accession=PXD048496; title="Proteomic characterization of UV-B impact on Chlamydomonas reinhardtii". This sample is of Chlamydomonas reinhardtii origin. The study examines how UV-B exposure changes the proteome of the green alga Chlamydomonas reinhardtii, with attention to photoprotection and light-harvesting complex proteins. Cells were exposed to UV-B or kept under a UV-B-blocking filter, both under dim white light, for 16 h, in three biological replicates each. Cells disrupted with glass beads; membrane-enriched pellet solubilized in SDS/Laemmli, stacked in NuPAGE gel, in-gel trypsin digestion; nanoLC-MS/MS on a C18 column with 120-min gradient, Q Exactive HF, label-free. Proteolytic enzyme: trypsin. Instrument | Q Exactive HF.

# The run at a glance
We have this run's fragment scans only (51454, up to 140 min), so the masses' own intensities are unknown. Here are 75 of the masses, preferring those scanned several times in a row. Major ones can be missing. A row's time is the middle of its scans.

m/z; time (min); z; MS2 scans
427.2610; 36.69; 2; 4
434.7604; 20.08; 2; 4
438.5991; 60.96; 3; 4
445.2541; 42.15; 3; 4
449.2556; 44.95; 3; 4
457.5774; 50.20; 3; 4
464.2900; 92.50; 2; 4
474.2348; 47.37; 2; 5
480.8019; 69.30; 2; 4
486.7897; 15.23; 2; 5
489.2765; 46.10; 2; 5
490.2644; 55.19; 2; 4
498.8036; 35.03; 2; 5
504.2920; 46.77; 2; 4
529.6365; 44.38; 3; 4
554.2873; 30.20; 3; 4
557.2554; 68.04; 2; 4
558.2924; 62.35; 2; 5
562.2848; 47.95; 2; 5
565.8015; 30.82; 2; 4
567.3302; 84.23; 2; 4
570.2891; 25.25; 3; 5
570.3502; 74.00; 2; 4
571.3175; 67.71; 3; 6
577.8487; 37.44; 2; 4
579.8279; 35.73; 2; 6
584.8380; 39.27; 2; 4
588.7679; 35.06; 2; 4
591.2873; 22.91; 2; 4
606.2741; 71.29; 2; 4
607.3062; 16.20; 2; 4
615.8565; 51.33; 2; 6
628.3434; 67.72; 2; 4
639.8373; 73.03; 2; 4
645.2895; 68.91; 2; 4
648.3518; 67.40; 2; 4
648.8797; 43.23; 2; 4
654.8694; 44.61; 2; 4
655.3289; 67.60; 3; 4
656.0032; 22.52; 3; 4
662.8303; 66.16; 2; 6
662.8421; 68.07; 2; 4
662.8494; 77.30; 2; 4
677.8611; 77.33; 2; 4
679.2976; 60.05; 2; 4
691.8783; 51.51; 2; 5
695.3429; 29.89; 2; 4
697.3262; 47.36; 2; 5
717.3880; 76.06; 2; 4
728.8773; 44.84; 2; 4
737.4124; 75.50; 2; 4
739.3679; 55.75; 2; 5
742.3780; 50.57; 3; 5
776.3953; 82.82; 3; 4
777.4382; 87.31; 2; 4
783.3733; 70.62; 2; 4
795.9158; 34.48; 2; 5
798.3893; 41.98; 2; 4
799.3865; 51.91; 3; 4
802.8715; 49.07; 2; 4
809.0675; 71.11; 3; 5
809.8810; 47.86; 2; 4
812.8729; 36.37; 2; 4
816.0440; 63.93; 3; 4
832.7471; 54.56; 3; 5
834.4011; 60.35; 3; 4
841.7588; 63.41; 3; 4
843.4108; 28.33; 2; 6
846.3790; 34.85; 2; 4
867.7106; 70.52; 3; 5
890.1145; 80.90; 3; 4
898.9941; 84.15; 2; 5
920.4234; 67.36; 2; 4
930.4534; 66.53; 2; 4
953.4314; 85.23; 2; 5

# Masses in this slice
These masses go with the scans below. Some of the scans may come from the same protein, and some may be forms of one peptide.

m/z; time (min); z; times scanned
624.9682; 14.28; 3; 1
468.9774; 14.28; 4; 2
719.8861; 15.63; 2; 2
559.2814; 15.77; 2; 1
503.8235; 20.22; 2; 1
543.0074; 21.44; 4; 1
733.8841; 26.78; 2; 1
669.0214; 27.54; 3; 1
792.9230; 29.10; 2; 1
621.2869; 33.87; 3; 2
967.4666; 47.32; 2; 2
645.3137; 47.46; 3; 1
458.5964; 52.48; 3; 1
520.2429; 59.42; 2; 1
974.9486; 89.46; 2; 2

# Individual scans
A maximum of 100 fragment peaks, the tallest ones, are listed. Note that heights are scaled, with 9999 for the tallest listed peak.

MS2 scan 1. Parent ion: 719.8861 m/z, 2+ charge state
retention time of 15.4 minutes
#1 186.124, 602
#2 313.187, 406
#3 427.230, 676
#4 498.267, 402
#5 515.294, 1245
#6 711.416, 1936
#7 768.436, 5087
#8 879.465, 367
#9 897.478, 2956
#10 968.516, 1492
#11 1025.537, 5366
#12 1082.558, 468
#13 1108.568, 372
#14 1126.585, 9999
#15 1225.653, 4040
Putative peptide: NVVTGAEGPVPATAR
Confidence: near certain, 99%
Competing matches: none
Fragment ions: a2 at 186.124 | b3 at 313.187 | y5-NH3 at 498.267 | y5 at 515.294 | y7 at 711.416 | y8 at 768.436 | y9-H2O at 879.465 | y9 at 897.478 | y10 at 968.516 | y11 at 1025.537 | y12-H2O at 1108.568 | y12 at 1126.585 | y13 at 1225.653

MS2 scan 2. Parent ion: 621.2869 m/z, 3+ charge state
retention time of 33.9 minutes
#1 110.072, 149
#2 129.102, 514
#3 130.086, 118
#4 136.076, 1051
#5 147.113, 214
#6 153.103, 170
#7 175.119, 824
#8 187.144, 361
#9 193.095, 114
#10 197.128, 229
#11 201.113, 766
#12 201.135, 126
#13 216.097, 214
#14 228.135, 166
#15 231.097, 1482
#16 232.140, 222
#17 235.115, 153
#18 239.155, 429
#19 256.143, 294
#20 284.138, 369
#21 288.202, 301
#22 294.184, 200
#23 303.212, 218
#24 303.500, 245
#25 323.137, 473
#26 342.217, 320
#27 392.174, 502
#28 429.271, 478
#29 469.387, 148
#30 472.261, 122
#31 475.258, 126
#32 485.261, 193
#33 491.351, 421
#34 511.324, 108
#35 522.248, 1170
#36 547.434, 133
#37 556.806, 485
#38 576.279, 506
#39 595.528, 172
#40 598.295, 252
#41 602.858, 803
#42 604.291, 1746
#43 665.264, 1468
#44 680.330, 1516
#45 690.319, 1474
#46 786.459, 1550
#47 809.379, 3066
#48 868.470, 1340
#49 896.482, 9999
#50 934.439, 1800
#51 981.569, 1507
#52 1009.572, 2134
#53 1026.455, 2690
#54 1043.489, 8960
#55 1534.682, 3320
Putative peptide: VPMSQFEPHEYLNDR
Confidence: near certain, 99%
Competing matches: none
Fragment ions: imm(H) at 110.072 | imm(Y) at 136.076 | y1 at 175.119 | b2 at 197.128 | internal SQ at 216.097 | internal LN at 228.135 | y8^2 at 522.248 | y5 at 680.330 | b6 at 690.319 | y6 at 809.379 | y8-NH3 at 1026.455 | y8 at 1043.489 | y12 at 1534.682

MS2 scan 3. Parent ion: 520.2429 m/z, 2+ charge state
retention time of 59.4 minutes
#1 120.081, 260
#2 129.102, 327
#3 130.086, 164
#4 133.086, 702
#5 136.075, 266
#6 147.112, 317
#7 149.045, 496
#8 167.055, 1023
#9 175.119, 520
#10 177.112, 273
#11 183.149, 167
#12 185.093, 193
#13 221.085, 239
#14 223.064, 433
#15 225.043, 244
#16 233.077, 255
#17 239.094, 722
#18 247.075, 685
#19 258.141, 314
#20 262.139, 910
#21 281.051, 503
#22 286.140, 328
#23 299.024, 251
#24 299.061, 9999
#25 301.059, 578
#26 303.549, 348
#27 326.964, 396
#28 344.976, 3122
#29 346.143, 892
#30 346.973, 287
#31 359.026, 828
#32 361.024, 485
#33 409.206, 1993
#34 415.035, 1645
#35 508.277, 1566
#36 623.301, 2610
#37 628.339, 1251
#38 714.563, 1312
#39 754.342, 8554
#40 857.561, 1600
Putative peptide: DGIMDVFDK
Confidence: near certain, 99%
Competing matches: none
Fragment ions: imm(F) at 120.081 | y1-H2O at 129.102 | y1-NH3 at 130.086 | y1 at 147.112 | a3 at 258.141 | y2 at 262.139 | b3 at 286.140 | internal MDV at 346.143 | y3 at 409.206 | y4 at 508.277 | y5 at 623.301 | y6 at 754.342

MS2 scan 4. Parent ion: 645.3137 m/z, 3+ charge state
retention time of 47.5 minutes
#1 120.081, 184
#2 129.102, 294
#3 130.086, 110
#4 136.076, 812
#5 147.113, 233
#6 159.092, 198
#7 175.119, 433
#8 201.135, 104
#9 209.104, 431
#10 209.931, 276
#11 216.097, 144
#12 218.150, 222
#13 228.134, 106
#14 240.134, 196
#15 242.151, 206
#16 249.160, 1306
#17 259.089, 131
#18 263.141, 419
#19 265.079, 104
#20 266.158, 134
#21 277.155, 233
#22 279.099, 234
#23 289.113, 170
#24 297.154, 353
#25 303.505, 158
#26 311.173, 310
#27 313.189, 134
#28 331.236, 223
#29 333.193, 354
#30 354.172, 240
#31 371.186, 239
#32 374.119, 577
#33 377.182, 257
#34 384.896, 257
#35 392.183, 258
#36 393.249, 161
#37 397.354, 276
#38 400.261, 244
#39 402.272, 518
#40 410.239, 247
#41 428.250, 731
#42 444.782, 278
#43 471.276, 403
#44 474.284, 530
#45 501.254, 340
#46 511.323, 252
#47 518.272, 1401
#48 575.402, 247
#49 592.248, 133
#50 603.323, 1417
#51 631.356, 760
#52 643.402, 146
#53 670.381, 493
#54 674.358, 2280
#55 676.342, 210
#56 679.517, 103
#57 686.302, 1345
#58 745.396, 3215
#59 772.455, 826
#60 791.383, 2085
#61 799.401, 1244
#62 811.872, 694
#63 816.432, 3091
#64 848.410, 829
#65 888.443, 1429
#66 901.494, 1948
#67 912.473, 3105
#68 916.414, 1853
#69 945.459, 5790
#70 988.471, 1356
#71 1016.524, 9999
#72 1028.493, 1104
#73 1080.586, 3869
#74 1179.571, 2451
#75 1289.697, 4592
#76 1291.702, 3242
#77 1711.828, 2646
Putative peptide: IGGTVLSNSC(cam)GPC(cam)IGQWK
Confidence: near certain, 99%
Competing matches: none
Fragment ions: y1-H2O at 129.102 | y1-NH3 at 130.086 | y1 at 147.113 | imm(W) at 159.092 | b3 at 228.134 | b4-H2O at 311.173 | y2 at 333.193 | b5-H2O at 410.239 | b5 at 428.250 | y4 at 518.272 | y5 at 631.356 | y6 at 791.383 | y7 at 888.443 | y8 at 945.459 | b11-H2O at 1028.493

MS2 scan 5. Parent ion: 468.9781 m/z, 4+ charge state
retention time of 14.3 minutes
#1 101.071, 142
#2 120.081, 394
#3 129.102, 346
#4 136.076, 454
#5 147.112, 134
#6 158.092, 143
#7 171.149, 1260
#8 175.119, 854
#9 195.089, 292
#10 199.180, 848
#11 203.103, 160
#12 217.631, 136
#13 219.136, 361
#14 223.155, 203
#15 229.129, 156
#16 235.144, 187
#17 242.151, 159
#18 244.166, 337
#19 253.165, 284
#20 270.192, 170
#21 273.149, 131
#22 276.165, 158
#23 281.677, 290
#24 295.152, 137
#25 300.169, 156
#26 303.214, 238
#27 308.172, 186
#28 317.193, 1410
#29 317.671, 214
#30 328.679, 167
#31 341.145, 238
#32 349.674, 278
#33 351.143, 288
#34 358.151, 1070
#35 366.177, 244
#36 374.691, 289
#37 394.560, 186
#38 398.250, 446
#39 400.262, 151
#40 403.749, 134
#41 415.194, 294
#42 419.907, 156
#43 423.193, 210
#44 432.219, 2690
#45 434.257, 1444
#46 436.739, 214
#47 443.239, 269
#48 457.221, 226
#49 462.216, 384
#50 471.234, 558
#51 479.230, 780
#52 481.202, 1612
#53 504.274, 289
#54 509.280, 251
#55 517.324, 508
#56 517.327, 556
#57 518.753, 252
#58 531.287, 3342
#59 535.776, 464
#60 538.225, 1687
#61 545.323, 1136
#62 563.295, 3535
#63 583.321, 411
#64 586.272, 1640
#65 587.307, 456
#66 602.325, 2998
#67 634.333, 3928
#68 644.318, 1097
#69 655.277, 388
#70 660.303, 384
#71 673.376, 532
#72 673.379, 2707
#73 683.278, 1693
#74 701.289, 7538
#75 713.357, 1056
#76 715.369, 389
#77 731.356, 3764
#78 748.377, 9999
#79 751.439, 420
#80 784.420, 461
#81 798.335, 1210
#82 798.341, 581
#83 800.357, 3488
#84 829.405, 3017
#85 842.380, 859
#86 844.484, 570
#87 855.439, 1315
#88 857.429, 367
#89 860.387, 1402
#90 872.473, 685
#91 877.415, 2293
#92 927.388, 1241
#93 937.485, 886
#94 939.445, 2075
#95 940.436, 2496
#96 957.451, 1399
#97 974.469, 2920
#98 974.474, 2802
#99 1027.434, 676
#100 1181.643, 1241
Putative peptide: VVYGHLDDPENAEMKR
Confidence: near certain, 99%
Competing matches: none
Fragment ions: imm(Y) at 136.076 | y1-NH3 at 158.092 | a2 at 171.149 | y1 at 175.119 | y3^2 at 217.631 | y4-H2O^2 at 273.149 | y2 at 303.214 | internal GHL at 308.172 | y5^2 at 317.671 | internal PEN at 341.145 | internal YGH at 358.151 | y6-NH3^2 at 366.177 | y6^2 at 374.691 | y3 at 434.257 | internal VYGH at 457.221 | internal YGHL at 471.234 | y8-NH3^2 at 479.230 | internal HLDD at 481.202 | y4 at 563.295 | y5 at 634.333 | y6-NH3 at 731.356 | y6 at 748.377 | y7-NH3 at 860.387 | y7 at 877.415 | y8-NH3 at 957.451 | y8 at 974.474

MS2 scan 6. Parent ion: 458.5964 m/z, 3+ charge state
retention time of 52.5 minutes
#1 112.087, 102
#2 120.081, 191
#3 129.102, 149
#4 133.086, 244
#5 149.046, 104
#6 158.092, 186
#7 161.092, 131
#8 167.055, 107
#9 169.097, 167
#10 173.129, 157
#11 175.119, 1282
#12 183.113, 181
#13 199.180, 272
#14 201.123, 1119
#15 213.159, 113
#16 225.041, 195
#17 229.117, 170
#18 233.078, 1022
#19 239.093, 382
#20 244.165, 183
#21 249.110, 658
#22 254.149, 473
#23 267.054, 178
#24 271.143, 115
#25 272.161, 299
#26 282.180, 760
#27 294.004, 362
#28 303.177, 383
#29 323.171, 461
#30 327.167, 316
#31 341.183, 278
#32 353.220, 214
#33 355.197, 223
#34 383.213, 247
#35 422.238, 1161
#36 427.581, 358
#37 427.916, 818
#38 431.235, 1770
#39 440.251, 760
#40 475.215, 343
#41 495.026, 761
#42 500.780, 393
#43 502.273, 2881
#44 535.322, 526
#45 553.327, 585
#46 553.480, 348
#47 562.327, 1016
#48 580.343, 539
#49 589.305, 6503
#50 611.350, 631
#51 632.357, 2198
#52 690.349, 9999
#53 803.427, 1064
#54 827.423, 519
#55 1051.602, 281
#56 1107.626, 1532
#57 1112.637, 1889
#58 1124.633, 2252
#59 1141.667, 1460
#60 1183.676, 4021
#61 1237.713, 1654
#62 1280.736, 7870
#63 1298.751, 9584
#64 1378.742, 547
Putative peptide: LSVLSAITSAQQR
Confidence: near certain, 99%
Competing matches: none
Fragment ions: imm(R-NH3) at 112.087 | y1-NH3 at 158.092 | a2 at 173.129 | y1 at 175.119 | b2-H2O at 183.113 | b2 at 201.123 | internal LSA-H2O at 254.149 | internal LSA at 272.161 | b3-H2O at 282.180 | y2 at 303.177 | y3 at 431.235 | y4 at 502.273 | y5 at 589.305 | y6 at 690.349

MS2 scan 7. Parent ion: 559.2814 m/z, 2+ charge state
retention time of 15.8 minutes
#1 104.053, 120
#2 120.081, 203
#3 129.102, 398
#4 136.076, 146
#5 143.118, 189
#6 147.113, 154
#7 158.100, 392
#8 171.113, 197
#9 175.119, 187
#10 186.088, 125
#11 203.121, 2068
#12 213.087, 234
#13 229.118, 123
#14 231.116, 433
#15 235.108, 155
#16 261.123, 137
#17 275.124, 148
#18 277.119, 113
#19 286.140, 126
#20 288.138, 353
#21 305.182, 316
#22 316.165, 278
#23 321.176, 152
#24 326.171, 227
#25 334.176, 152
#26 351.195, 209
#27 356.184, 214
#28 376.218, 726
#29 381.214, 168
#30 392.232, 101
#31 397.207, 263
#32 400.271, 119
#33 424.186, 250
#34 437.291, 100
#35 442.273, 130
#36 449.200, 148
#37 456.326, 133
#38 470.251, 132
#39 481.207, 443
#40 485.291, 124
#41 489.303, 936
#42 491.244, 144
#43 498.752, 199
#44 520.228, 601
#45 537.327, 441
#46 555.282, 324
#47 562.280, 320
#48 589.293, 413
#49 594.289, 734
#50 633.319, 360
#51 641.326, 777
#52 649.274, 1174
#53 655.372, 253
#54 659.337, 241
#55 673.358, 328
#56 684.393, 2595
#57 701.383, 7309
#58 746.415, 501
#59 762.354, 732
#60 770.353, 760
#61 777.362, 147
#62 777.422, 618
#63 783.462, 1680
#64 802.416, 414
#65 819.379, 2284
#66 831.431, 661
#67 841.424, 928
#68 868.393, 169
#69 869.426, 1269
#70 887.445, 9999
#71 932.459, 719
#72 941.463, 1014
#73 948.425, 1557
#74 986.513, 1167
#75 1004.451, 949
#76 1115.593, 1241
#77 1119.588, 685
Putative peptide: MVGEPDIAGTK
Confidence: near certain, 99%
Competing matches: none
Fragment ions: imm(M) at 104.053 | y1-H2O at 129.102 | y1 at 147.113 | a2 at 203.121 | internal PD at 213.087 | internal DI at 229.118 | b2 at 231.116 | internal VGE at 286.140 | b3 at 288.138 | y3 at 305.182 | internal PDI at 326.171 | y7^2 at 351.195 | y4 at 376.218 | internal PDIA at 397.207 | y5 at 489.303 | y7 at 701.383 | y9 at 887.445 | y10 at 986.513
Further peaks fit a co-eluting peptide: GLEGLEANC(cam)R/2 at m/z 559.76, with b2 at 171.113 | y1 at 175.119 | y4 at 520.228 | y5 at 649.274 | y6 at 762.354 | y7 at 819.379 | y8 at 948.425

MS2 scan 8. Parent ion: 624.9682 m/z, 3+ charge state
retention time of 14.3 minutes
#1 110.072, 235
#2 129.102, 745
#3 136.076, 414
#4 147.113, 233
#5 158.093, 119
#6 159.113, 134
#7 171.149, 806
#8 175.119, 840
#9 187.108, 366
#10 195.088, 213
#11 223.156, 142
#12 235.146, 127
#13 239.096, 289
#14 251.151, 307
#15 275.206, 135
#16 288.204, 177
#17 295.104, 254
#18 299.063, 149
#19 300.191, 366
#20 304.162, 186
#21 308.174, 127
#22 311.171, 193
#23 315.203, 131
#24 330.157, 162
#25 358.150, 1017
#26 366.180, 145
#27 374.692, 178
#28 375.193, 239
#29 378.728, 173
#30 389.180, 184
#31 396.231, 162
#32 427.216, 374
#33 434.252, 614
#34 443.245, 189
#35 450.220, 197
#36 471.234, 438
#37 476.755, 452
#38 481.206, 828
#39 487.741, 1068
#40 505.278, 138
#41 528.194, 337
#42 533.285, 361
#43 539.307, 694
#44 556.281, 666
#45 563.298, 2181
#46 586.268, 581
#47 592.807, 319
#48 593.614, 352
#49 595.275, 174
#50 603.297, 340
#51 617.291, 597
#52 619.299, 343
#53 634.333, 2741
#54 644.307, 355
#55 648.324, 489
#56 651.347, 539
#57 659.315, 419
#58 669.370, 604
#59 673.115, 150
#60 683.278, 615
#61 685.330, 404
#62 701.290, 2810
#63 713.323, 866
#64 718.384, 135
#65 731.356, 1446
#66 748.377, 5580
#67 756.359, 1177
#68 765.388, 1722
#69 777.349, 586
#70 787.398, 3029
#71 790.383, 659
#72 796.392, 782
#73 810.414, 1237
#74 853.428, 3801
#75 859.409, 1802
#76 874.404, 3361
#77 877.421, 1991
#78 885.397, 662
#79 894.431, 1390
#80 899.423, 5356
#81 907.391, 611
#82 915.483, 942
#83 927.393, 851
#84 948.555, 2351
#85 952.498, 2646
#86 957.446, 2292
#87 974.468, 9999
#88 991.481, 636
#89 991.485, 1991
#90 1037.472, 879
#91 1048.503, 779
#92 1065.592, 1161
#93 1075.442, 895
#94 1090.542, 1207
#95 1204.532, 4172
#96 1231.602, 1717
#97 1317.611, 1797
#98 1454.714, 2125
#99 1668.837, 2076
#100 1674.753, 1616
The same neutral mass as scan 5, at another charge and at about the same time. The peaks in common include scan 5's y1, y3, y4, y5, y6, y6^2, y7 and y8.
Putative peptide: VVYGHLDDPENAEMKR
Confidence: near certain, 99%
Competing matches: none
Fragment ions: imm(H) at 110.072 | imm(Y) at 136.076 | y1-NH3 at 158.093 | a2 at 171.149 | y1 at 175.119 | internal GH at 195.088 | internal HL-CO at 223.156 | internal HL at 251.151 | internal GHL at 308.174 | internal YGH at 358.150 | y6-NH3^2 at 366.180 | y6^2 at 374.692 | y3 at 434.252 | b8^2 at 450.220 | internal YGHL at 471.234 | internal HLDD at 481.206 | y8^2 at 487.741 | b5 at 556.281 | y4 at 563.298 | p-NH3^3 at 619.299 | y5 at 634.333 | y11^2 at 659.315 | b6 at 669.370 | y6-NH3 at 731.356 | y6 at 748.377 | y13^2 at 756.359 | y7-H2O at 859.409 | y7 at 877.421 | b8 at 899.423 | y8-NH3 at 957.446 | y8 at 974.468 | y10 at 1204.532 | y11 at 1317.611 | y14 at 1674.753

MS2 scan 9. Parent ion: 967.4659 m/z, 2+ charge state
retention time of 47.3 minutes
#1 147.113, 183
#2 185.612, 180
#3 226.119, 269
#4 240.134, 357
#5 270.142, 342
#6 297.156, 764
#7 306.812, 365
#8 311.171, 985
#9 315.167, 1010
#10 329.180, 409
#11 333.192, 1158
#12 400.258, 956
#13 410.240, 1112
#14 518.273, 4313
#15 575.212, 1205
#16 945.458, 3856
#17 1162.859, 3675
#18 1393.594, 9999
The same neutral mass as scan 4, at another charge and at about the same time. Recurring here: that scan's y1, y2, y4 and y8.
Putative peptide: IGGTVLSNSC(cam)GPC(cam)IGQWK
Confidence: very likely, 90%
Competing matches: none
Fragment ions: y1 at 147.113 | internal LSN-H2O at 297.156 | b4-H2O at 311.171 | internal LSN at 315.167 | b4 at 329.180 | y2 at 333.192 | b5-H2O at 410.240 | y4 at 518.273 | y8 at 945.458 | y12 at 1393.594

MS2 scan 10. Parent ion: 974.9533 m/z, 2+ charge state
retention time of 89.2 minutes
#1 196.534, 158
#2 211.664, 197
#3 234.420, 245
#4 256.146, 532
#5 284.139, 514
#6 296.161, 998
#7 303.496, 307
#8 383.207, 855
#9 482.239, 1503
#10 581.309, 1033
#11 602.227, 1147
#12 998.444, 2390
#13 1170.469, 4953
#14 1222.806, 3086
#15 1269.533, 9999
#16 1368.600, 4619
Putative peptide: (fo)-GLPWVVVGDENYGEGSSR
Confidence: long shot, 35%
Competing matches: none
Fragment ions: internal PW-CO at 256.146 | internal PW at 284.139 | b3 at 296.161 | internal PWV at 383.207 | b4 at 482.239 | b5 at 581.309 | y11 at 1170.469 | y12 at 1269.533 | y13 at 1368.600

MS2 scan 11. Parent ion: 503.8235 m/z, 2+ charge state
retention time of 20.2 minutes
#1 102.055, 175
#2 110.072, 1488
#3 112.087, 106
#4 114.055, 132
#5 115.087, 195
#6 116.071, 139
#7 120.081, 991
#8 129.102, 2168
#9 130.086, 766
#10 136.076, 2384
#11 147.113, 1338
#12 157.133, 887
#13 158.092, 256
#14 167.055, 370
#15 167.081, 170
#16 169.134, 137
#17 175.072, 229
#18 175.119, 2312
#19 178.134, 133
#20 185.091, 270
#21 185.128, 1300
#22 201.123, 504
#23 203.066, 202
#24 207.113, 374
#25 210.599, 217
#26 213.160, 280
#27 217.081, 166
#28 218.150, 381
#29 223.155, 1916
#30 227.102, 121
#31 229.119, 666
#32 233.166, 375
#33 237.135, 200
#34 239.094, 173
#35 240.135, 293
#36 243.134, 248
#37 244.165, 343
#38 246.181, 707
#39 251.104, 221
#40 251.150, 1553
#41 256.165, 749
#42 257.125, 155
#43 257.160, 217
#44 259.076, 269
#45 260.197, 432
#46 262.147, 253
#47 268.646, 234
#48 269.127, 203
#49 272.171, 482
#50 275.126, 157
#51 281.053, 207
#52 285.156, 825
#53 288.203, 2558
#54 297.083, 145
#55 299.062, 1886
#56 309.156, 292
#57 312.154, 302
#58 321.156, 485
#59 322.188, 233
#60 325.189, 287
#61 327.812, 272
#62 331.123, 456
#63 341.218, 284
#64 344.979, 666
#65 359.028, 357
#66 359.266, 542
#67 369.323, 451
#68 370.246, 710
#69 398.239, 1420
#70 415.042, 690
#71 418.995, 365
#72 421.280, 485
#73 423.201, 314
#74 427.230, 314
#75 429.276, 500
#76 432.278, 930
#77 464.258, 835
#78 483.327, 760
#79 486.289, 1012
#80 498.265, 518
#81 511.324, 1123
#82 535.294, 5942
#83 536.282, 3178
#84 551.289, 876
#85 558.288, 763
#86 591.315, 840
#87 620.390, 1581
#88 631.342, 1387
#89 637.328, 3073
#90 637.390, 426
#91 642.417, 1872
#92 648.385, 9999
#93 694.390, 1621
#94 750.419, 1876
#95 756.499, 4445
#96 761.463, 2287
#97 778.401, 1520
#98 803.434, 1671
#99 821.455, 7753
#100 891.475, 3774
Putative peptide: HLGGVAIIVK
Confidence: near certain, 99%
Competing matches: none
Fragment ions: imm(H) at 110.072 | y1-H2O at 129.102 | y1-NH3 at 130.086 | y1 at 147.113 | a2 at 223.155 | y2 at 246.181 | b2 at 251.150 | internal GGVA at 285.156 | internal GVAI at 341.218 | y3 at 359.266 | b5 at 464.258 | b6 at 535.294 | a7 at 620.390 | b7 at 648.385 | y8 at 756.499 | b8 at 761.463

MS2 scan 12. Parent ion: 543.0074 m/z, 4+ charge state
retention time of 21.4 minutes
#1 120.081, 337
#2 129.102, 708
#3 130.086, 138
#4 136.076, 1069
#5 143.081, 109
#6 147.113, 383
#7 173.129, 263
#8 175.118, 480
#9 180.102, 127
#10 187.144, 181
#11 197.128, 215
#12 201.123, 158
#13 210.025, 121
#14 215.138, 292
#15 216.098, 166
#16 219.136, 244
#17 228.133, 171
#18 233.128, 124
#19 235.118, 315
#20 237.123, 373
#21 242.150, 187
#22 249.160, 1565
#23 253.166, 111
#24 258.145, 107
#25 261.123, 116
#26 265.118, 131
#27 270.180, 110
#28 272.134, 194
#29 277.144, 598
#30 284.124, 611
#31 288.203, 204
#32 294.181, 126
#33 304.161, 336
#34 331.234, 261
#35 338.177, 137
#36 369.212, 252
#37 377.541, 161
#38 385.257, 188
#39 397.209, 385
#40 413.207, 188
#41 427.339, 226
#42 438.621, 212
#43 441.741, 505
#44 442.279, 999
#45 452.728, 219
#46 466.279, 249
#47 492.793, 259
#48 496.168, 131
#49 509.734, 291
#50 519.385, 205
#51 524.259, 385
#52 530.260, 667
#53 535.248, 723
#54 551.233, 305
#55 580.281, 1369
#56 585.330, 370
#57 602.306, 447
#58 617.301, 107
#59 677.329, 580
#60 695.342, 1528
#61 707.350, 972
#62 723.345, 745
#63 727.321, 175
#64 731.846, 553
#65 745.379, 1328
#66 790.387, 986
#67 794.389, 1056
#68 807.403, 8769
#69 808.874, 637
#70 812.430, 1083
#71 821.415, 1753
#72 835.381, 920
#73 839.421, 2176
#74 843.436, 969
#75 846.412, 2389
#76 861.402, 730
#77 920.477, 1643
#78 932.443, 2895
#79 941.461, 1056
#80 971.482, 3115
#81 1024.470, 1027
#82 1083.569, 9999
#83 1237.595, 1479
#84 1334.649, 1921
Putative peptide: VPM(ox)SQFEPHEYLNDRYK
Confidence: near certain, 99%
Competing matches: none
Fragment ions: imm(F) at 120.081 | y1-H2O at 129.102 | y1-NH3 at 130.086 | imm(Y) at 136.076 | y1 at 147.113 | b2 at 197.128 | y9^3 at 413.207 | y3 at 466.279 | b9^2 at 535.248 | y13^3 at 580.281 | y5-H2O at 677.329 | y5 at 695.342 | y11-H2O^2 at 723.345 | b7 at 835.381 | y13-NH3^2 at 861.402 | y7 at 971.482 | y9 at 1237.595 | y10 at 1334.649

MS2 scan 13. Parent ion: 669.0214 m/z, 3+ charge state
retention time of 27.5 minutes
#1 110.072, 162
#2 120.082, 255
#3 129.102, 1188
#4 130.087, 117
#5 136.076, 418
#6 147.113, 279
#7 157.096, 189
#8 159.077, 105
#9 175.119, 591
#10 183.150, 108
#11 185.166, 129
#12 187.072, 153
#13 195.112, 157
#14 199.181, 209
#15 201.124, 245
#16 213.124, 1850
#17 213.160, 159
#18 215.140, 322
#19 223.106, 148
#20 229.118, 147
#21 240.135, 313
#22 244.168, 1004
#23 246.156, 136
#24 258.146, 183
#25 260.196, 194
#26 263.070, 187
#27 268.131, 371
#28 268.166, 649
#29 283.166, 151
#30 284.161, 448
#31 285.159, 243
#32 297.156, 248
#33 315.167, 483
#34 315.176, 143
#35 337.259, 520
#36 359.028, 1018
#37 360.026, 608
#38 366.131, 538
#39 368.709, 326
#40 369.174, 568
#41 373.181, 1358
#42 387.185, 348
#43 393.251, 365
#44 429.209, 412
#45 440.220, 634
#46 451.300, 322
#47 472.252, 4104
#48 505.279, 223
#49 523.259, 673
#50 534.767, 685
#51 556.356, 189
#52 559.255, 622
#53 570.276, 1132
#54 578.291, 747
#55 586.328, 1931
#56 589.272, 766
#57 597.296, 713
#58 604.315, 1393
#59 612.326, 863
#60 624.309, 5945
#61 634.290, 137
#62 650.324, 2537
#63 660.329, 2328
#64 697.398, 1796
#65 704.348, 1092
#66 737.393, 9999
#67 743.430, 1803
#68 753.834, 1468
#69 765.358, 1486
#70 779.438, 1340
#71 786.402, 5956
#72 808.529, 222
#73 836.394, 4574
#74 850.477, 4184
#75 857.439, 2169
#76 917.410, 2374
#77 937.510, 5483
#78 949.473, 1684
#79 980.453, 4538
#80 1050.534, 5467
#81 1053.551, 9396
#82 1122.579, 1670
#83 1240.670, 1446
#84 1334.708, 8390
Putative peptide: RTDVPKGEANSIITSFNR
Confidence: near certain, 99%
Competing matches: none
Fragment ions: imm(F) at 120.082 | y1 at 175.119 | b5^2 at 285.159 | internal KGE-H2O at 297.156 | internal KGE at 315.167 | b7-H2O^2 at 368.709 | b3 at 373.181 | b4 at 472.252 | y4 at 523.259 | b11^2 at 578.291 | internal PKGEAN at 597.296 | y5 at 624.309 | b6 at 697.398 | y6 at 737.393 | y7 at 850.477 | y8 at 937.510 | b10-H2O at 1050.534 | y10 at 1122.579

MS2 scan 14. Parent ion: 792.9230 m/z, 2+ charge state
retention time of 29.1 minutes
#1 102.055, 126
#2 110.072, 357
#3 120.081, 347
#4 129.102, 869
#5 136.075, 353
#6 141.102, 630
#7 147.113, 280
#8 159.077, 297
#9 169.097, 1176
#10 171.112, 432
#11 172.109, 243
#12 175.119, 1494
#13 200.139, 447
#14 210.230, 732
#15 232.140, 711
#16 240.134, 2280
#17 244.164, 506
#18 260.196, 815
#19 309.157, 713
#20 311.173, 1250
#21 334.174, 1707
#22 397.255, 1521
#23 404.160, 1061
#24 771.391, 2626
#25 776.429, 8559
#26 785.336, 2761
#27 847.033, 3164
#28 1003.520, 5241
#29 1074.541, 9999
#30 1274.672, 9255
Putative peptide: APAASLADSFKEHLK
Confidence: near certain, 99%
Competing matches: none
Fragment ions: imm(E) at 102.055 | imm(H) at 110.072 | imm(F) at 120.081 | y1-H2O at 129.102 | a2 at 141.102 | y1 at 147.113 | internal AS at 159.077 | b2 at 169.097 | b3 at 240.134 | y2 at 260.196 | b4 at 311.173 | y3 at 397.255 | y8 at 1003.520 | y11 at 1274.672

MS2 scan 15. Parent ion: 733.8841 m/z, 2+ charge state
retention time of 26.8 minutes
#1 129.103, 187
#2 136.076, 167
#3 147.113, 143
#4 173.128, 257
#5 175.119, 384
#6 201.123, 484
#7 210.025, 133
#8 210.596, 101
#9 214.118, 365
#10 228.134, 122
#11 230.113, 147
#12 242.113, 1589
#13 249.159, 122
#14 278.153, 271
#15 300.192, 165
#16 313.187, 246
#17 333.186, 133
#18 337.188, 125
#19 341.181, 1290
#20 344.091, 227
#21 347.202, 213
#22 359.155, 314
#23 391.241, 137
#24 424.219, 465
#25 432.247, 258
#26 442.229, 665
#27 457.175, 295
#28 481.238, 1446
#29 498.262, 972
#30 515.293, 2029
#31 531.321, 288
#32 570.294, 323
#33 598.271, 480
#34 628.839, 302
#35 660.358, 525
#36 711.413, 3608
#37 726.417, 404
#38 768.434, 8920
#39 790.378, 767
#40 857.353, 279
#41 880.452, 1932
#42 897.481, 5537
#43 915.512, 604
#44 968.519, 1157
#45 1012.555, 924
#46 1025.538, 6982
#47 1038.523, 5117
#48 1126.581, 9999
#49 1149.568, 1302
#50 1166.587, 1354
Against scan 1, the neutral mass is about 28.00 Da heavier. The peaks in common include that scan's y5, y7, y8, y9, y10, y11 and y12. Moved by the same mass: scan 1's b3 to 341.181.
Putative peptide: (fo)-NVVTGAEGPVPATAR
Confidence: very likely, 85%
Competing matches: none
Fragment ions: internal VT-CO at 173.128 | y1 at 175.119 | internal VT at 201.123 | a2 at 214.118 | internal TGA at 230.113 | b2 at 242.113 | internal VVT at 300.192 | a3 at 313.187 | b3 at 341.181 | y3 at 347.202 | internal TGAE at 359.155 | b4-H2O at 424.219 | b4 at 442.229 | b5-H2O at 481.238 | y5-NH3 at 498.262 | y5 at 515.293 | y7 at 711.413 | y8 at 768.434 | y9-NH3 at 880.452 | y9 at 897.481 | y10 at 968.519 | y11 at 1025.538 | y12 at 1126.581

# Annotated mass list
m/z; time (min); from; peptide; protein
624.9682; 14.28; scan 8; VVYGHLDDPENAEMKR; Aconitate hydratase, mitochondrial (A0A2K3E7I5)
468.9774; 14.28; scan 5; VVYGHLDDPENAEMKR; Aconitate hydratase, mitochondrial (A0A2K3E7I5)
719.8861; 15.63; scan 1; NVVTGAEGPVPATAR; Aconitate hydratase, mitochondrial (A0A2K3E7I5)
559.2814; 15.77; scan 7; MVGEPDIAGTK; GP1
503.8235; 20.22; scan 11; HLGGVAIIVK; Aconitate hydratase, mitochondrial (A0A2K3E7I5)
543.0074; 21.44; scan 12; VPM(ox)SQFEPHEYLNDRYK; Aconitate hydratase, mitochondrial (A0A2K3E7I5)
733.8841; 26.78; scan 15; (fo)-NVVTGAEGPVPATAR; Aconitate hydratase, mitochondrial (A0A2K3E7I5)
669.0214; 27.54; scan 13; RTDVPKGEANSIITSFNR; Aconitate hydratase, mitochondrial (A0A2K3E7I5)
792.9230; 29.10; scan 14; APAASLADSFKEHLK; Aconitate hydratase, mitochondrial (A0A2K3E7I5)
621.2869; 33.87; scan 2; VPMSQFEPHEYLNDR; Aconitate hydratase, mitochondrial (A0A2K3E7I5)
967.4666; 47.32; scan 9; IGGTVLSNSC(cam)GPC(cam)IGQWK; Aconitate hydratase, mitochondrial (A0A2K3E7I5)
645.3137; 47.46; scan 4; IGGTVLSNSC(cam)GPC(cam)IGQWK; Aconitate hydratase, mitochondrial (A0A2K3E7I5)
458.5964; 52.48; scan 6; LSVLSAITSAQQR; Eukaryotic release factor 1 (Q8VZZ5)
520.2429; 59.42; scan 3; DGIMDVFDK; Aconitate hydratase, mitochondrial (A0A2K3E7I5)
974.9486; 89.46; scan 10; (fo)-GLPWVVVGDENYGEGSSR (only a guess); Aconitate hydratase, mitochondrial (A0A2K3E7I5), if the peptide is right

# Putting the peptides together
- Scans 1, 2, 3, 4, 5, 8, 9, 11, 12, 13, 14 and 15: 9 peptides of Aconitate hydratase, mitochondrial (CHLRE_01g042750v5, A0A2K3E7I5). These scans cover residues 61-77, 100-115, 354-368, 471-515, 678-692 and 724-733 of its 828 residues. Scan 10 may belong here too.